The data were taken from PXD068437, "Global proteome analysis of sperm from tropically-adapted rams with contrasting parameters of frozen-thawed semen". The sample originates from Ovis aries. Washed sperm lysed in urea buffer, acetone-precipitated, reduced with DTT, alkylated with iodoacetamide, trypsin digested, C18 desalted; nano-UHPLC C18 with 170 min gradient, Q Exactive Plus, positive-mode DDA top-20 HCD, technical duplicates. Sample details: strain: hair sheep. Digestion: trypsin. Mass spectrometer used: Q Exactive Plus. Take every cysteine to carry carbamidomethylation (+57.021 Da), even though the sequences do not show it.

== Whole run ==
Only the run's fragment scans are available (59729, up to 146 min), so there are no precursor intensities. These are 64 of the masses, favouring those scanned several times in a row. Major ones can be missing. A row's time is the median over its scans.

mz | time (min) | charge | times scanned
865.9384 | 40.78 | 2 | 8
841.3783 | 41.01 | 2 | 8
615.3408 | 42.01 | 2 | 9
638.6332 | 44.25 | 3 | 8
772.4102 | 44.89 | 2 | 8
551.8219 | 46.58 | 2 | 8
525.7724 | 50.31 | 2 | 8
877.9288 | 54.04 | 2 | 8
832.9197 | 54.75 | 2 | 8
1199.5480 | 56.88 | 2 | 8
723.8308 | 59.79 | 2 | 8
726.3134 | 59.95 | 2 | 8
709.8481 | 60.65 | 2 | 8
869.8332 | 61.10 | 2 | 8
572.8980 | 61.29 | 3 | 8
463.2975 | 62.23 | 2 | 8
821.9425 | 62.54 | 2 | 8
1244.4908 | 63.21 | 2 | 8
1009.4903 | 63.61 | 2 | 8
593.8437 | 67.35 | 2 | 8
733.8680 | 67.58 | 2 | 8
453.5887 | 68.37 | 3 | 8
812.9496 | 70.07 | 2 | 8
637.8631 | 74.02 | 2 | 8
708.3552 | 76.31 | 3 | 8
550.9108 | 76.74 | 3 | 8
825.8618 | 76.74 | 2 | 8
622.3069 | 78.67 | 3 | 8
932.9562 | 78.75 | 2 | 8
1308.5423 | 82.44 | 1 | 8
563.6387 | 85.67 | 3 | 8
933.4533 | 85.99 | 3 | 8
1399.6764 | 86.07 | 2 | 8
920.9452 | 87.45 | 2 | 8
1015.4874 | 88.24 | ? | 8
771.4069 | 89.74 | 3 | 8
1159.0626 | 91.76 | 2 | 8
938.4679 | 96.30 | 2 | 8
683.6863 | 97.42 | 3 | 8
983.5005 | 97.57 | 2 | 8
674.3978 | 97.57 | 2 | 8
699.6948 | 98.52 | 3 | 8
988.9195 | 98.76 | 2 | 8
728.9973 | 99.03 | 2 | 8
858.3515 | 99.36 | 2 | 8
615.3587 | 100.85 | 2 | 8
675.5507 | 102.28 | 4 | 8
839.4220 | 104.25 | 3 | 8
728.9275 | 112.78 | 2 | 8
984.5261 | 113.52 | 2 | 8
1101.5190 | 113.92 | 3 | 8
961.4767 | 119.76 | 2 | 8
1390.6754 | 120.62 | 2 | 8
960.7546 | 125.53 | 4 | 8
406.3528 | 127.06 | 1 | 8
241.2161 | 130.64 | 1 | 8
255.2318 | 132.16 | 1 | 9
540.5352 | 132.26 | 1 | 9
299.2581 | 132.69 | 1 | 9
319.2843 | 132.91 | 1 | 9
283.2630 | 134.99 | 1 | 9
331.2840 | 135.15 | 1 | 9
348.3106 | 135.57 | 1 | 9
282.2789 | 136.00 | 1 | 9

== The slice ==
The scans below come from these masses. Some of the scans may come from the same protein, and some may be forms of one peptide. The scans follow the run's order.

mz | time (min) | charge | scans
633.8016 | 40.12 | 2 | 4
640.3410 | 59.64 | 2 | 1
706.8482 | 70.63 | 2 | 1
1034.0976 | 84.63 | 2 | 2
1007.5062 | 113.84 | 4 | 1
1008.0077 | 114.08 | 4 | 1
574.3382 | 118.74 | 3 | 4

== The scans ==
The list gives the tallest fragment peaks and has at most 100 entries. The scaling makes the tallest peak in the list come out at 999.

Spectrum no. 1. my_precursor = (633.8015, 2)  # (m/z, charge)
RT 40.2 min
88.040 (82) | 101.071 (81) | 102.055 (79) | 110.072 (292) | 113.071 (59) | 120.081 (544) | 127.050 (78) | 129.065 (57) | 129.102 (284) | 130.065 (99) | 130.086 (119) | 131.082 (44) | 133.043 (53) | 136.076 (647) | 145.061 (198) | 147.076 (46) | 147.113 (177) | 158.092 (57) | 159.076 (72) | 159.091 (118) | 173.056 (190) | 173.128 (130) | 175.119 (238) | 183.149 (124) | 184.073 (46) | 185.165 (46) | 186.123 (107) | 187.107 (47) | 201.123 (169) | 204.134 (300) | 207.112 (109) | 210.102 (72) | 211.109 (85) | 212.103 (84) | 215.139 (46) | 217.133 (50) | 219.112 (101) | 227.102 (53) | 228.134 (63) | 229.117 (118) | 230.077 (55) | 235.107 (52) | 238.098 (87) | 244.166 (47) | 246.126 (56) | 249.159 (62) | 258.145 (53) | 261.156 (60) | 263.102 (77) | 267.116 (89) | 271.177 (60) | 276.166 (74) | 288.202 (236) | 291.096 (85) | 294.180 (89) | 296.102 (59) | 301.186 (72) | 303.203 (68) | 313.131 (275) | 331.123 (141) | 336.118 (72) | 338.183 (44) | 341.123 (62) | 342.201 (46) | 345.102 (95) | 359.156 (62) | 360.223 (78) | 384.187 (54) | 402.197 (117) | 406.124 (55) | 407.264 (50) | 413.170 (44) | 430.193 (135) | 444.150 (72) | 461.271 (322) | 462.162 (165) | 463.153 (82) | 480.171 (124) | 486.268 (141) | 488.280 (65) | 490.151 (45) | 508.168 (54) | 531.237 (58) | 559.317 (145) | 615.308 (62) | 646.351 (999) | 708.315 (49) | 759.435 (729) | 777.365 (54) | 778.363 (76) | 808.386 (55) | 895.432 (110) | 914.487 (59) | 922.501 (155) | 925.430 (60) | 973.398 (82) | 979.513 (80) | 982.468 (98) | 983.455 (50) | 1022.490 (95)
Putative peptide: no confident match

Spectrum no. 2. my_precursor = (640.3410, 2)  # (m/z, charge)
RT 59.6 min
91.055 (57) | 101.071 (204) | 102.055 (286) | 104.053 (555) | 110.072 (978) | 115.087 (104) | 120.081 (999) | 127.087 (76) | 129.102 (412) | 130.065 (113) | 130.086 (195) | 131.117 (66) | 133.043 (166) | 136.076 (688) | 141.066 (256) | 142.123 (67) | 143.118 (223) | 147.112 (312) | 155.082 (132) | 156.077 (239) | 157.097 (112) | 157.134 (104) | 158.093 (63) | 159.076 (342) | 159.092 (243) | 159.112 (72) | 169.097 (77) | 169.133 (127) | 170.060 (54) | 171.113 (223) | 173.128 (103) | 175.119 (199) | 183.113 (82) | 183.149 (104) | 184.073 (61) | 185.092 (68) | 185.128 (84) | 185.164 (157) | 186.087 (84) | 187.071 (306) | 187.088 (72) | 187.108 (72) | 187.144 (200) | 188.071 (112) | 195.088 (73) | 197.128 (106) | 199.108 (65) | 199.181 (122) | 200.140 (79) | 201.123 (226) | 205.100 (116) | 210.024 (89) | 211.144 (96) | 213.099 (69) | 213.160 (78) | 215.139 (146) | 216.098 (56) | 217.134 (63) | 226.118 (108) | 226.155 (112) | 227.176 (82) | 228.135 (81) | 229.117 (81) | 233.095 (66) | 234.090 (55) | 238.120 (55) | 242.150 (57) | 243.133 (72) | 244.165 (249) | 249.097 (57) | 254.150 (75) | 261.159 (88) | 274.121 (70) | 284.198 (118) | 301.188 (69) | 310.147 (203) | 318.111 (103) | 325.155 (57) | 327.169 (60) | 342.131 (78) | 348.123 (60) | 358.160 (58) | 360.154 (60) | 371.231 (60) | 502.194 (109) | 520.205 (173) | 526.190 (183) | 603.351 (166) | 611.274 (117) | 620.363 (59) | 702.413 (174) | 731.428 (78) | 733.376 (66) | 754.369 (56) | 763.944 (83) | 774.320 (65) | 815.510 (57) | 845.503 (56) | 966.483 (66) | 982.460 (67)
Putative peptide: GEMFLVANLGTK (0.99)
Protein: Biotinidase (BTD, A0AC11C989)
Interpreted peaks: imm E 102.06 | imm M 104.05 | imm F 120.08 | y1-H2O 129.10 | y1-NH3 130.09 | y1 147.11 | a2 159.08 | b2 187.07 | int. LVA 284.20 | b3 318.11 | y6 603.35 | y7 702.41

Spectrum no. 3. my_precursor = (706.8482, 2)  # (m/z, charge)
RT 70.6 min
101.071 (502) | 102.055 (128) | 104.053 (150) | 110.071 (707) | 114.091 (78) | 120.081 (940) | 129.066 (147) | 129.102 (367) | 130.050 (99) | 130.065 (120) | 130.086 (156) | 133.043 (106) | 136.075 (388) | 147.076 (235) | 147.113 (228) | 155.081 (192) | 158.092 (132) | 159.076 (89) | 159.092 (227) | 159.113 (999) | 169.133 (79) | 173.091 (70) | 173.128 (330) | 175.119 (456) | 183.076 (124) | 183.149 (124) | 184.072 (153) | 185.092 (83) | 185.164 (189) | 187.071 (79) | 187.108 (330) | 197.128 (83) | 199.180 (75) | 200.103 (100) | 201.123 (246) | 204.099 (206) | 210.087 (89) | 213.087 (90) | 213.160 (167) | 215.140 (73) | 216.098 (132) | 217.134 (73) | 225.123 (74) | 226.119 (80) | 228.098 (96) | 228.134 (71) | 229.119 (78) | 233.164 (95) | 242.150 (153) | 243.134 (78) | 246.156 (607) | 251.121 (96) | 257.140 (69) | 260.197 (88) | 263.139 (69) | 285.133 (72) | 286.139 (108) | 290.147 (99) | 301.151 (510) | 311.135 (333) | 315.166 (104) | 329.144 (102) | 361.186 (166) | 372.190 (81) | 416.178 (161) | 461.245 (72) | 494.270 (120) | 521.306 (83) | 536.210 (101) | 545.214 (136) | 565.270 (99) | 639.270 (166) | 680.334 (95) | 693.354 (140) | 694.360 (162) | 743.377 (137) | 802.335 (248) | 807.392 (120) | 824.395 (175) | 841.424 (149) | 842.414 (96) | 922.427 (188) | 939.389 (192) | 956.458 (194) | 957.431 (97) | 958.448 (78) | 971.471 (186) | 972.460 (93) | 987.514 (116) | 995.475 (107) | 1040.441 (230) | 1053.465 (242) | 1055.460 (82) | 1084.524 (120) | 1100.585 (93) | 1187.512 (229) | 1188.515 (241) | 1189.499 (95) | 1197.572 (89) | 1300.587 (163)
Putative peptide: EAQLFMGDFNLK (0.99)
Protein: Cilia- and flagella-associated protein 44 (JEQ12_001366, A0A836AQ29)
Interpreted peaks: imm Q 101.07 | a1 102.06 | imm M 104.05 | imm F 120.08 | y1-H2O 129.10 | y1-NH3 130.09 | y1 147.11 | a2 173.09 | b2-H2O 183.08 | y2 260.20 | a3 301.15 | b3-H2O 311.14 | b3 329.14 | y4 521.31 | y6 693.35 | y7 824.40 | y8 971.47
Apparently also in the isolation window: SVIGDSQQLFTHYYDDAR (3+), giving y1 175.12 | b2 187.11 | y2 246.16 | y5 639.27 | y6 802.34 | y7 939.39 | y8 1040.44 | y9 1187.51 | y10 1300.59

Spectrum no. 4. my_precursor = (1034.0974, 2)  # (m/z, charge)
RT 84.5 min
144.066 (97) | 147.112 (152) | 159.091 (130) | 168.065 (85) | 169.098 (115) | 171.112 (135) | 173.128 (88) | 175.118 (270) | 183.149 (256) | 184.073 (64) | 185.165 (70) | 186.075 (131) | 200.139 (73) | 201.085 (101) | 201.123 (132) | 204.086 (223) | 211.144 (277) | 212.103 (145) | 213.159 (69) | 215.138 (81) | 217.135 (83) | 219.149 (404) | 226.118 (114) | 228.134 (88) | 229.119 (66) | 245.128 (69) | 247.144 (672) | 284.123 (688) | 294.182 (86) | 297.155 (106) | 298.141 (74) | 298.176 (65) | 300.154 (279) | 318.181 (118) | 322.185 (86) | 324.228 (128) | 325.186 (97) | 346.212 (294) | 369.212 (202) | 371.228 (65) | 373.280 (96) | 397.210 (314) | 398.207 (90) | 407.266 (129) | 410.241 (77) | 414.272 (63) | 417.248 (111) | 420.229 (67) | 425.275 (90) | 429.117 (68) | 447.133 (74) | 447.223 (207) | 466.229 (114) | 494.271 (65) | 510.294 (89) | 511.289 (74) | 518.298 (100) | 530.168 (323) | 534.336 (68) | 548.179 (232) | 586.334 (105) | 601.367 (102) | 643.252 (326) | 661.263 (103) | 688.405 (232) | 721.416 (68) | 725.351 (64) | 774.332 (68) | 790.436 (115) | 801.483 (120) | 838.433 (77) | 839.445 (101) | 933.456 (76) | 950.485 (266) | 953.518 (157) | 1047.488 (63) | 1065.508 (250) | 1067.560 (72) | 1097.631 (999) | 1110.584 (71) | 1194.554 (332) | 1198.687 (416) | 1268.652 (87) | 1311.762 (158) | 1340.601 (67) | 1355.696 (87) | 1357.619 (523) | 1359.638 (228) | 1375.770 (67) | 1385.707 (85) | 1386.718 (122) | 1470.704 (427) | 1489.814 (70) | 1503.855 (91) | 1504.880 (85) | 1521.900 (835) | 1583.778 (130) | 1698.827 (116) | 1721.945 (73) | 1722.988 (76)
Putative peptide: VFVAEPLLTPAQISGGNLLK (0.99)
Protein: Small ribosomal subunit protein bS16m (JEQ12_012974, A0A835ZK28)
Interpreted peaks: y1 147.11 | a2 219.15 | b2 247.14 | int. PAQ 297.16 | int. AEP 298.14 | int. VAE 300.15 | int. FVA 318.18 | int. PLL 324.23 | b3 346.21 | y3 373.28 | int. VAEP 397.21 | int. PAQI 410.24 | b4 417.25 | int. PLLT 425.28 | int. FVAE 447.22 | y6 601.37 | y7 688.41 | y8 801.48 | y11 1097.63 | y12 1198.69 | y13 1311.76 | y15-NH3 1504.88 | y15 1521.90
Apparently also in the isolation window: SLPADILYEDQQCLVFR (2+), giving y1 175.12 | b2 201.12 | b3 298.18 | y2 322.19 | b4 369.21 | y4 534.34 | y7 950.49 | y8 1065.51 | y9 1194.55 | y10 1357.62 | y11 1470.70 | y12 1583.78

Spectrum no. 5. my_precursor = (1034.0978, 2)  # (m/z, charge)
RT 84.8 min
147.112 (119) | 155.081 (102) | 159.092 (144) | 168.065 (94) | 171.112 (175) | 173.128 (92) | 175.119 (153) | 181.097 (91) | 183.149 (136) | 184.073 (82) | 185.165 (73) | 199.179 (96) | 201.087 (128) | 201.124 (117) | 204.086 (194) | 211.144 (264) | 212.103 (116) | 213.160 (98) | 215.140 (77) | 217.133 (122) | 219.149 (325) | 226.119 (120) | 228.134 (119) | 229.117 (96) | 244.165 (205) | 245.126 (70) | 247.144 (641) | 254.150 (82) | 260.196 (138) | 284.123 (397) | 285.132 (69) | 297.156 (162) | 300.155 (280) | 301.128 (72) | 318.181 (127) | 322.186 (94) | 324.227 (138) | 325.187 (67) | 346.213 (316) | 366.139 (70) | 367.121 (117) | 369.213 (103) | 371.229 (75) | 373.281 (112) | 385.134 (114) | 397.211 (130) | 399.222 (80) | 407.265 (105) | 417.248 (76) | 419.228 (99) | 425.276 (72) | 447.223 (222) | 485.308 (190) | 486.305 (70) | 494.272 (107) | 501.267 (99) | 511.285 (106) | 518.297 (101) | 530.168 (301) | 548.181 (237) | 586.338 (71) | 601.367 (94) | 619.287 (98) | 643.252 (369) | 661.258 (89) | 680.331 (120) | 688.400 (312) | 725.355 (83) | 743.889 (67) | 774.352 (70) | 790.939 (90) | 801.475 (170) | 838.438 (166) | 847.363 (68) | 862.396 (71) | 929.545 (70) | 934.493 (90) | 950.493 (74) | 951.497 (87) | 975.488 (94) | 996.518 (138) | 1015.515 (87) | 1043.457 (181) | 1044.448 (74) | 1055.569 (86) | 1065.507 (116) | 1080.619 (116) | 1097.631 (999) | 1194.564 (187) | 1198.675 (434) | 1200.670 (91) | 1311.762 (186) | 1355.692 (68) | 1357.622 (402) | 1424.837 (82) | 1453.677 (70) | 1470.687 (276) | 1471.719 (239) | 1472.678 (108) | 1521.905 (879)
The same precursor as scan 4 and at about the same time. Recurring here: scan 4's y3, y6, y7, y8, y11, y12, y13 and y15.
Putative peptide: VFVAEPLLTPAQISGGNLLK (0.99)
Protein: Small ribosomal subunit protein bS16m (JEQ12_012974, A0A835ZK28)
Interpreted peaks: y1 147.11 | a2 219.15 | b2 247.14 | y2 260.20 | int. PAQ 297.16 | int. VAE 300.16 | int. FVA 318.18 | int. PLL 324.23 | b3 346.21 | y3 373.28 | int. VAEP 397.21 | b4 417.25 | int. PLLT 425.28 | int. FVAE 447.22 | y6 601.37 | y7 688.40 | y8 801.48 | y9 929.55 | y11-NH3 1080.62 | y11 1097.63 | y12 1198.68 | y13 1311.76 | y14 1424.84 | y15 1521.91
Apparently also in the isolation window: SLPADILYEDQQCLVFR (2+), giving y1 175.12 | b2 201.12 | y2 322.19 | b4 369.21 | y7 950.49 | y9 1194.56 | y10 1357.62

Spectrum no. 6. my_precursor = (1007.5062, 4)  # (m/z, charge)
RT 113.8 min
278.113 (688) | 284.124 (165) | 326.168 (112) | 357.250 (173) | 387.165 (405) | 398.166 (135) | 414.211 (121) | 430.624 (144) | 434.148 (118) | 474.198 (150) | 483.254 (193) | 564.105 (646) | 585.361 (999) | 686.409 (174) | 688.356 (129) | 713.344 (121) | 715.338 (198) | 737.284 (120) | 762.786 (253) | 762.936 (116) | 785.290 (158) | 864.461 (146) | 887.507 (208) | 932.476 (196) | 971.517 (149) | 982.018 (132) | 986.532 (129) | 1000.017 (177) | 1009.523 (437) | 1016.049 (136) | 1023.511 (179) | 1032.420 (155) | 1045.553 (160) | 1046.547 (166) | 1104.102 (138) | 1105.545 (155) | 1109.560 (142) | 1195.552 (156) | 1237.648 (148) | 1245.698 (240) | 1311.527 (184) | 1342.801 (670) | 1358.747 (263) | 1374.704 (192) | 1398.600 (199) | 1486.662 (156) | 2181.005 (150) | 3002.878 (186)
Putative peptide: YNFTCSFEFNPEGGGIALDDLAHKPVFLTVTEVLPK picked at isotope +1 (0.60)
Protein: Small ribosomal subunit protein bS16m (JEQ12_012974, A0A835ZK28), if the peptide is right
Interpreted peaks: b2 278.11 | int. PEG 284.12 | y3 357.25 | int. NPEG 398.17 | y5 585.36 | y6 686.41 | y24++ 1245.70 | y12 1342.80 | y26++ 1358.75

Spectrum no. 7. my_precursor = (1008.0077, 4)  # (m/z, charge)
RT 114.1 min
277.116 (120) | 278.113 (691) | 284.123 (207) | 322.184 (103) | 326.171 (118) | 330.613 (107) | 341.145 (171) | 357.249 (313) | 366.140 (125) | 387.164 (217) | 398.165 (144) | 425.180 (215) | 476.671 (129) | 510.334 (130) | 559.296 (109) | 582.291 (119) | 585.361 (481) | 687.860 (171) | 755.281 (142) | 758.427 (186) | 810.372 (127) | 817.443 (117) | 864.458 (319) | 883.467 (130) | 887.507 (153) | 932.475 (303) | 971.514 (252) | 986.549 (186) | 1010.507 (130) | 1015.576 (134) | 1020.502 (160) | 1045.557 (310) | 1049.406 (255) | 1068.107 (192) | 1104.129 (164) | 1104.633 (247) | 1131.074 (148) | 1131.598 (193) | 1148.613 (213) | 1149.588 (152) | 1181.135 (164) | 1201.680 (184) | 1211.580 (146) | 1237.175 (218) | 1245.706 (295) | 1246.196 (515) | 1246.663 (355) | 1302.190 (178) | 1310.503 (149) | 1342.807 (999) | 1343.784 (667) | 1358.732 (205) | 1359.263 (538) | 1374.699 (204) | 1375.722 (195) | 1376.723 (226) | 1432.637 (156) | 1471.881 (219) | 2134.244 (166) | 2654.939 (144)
Putative peptide: YNFTCSFEFNPEGGGIALDDLAHKPVFLTVTEVLPK picked at isotope +3 (0.90)
Protein: Small ribosomal subunit protein bS16m (JEQ12_012974, A0A835ZK28)
Interpreted peaks: b2 278.11 | int. PEG 284.12 | int. LAH 322.18 | int. NPE 341.15 | y3 357.25 | int. NPEG 398.17 | b3 425.18 | y5 585.36 | b6-H2O 755.28 | b8 1049.41 | y19++ 1068.11 | y24-NH3++ 1237.18 | y24++ 1245.71 | b10 1310.50 | y12 1342.81 | y26++ 1358.73

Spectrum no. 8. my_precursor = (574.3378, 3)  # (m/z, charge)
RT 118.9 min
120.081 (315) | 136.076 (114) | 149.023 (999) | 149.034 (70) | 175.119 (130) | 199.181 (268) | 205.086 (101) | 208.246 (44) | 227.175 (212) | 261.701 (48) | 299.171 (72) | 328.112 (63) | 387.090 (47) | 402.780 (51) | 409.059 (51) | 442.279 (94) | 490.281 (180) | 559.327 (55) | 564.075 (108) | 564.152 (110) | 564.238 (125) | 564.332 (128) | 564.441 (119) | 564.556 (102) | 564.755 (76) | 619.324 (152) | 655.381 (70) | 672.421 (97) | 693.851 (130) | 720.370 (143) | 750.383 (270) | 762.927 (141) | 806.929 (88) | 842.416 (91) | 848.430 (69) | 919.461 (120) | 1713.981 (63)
Putative peptide: unassigned

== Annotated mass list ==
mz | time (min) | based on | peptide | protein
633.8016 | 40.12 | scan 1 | unlabelled | -
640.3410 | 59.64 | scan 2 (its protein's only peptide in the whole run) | GEMFLVANLGTK | BTD (rests on one peptide)
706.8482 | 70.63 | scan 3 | EAQLFMGDFNLK | Cilia- and flagella-associated protein 44 (A0A836AQ29)
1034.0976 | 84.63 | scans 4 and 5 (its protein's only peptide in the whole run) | VFVAEPLLTPAQISGGNLLK | Small ribosomal subunit protein bS16m (A0A835ZK28) (rests on one peptide)
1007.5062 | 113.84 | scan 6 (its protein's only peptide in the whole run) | YNFTCSFEFNPEGGGIALDDLAHKPVFLTVTEVLPK picked at isotope +1 (uncertain) | Small ribosomal subunit protein bS16m (A0A835ZK28), if the peptide is right (rests on one peptide)
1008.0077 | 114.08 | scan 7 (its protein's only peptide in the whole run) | YNFTCSFEFNPEGGGIALDDLAHKPVFLTVTEVLPK picked at isotope +3 | Small ribosomal subunit protein bS16m (A0A835ZK28) (rests on one peptide)
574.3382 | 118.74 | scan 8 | unlabelled | -

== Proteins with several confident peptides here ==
- Scans 4, 5 and 7: 2 peptides of Small ribosomal subunit protein bS16m (JEQ12_012974, A0A835ZK28). These scans cover residues 58-93 and 152-171 of its 1245 residues. Scan 6 may belong here too.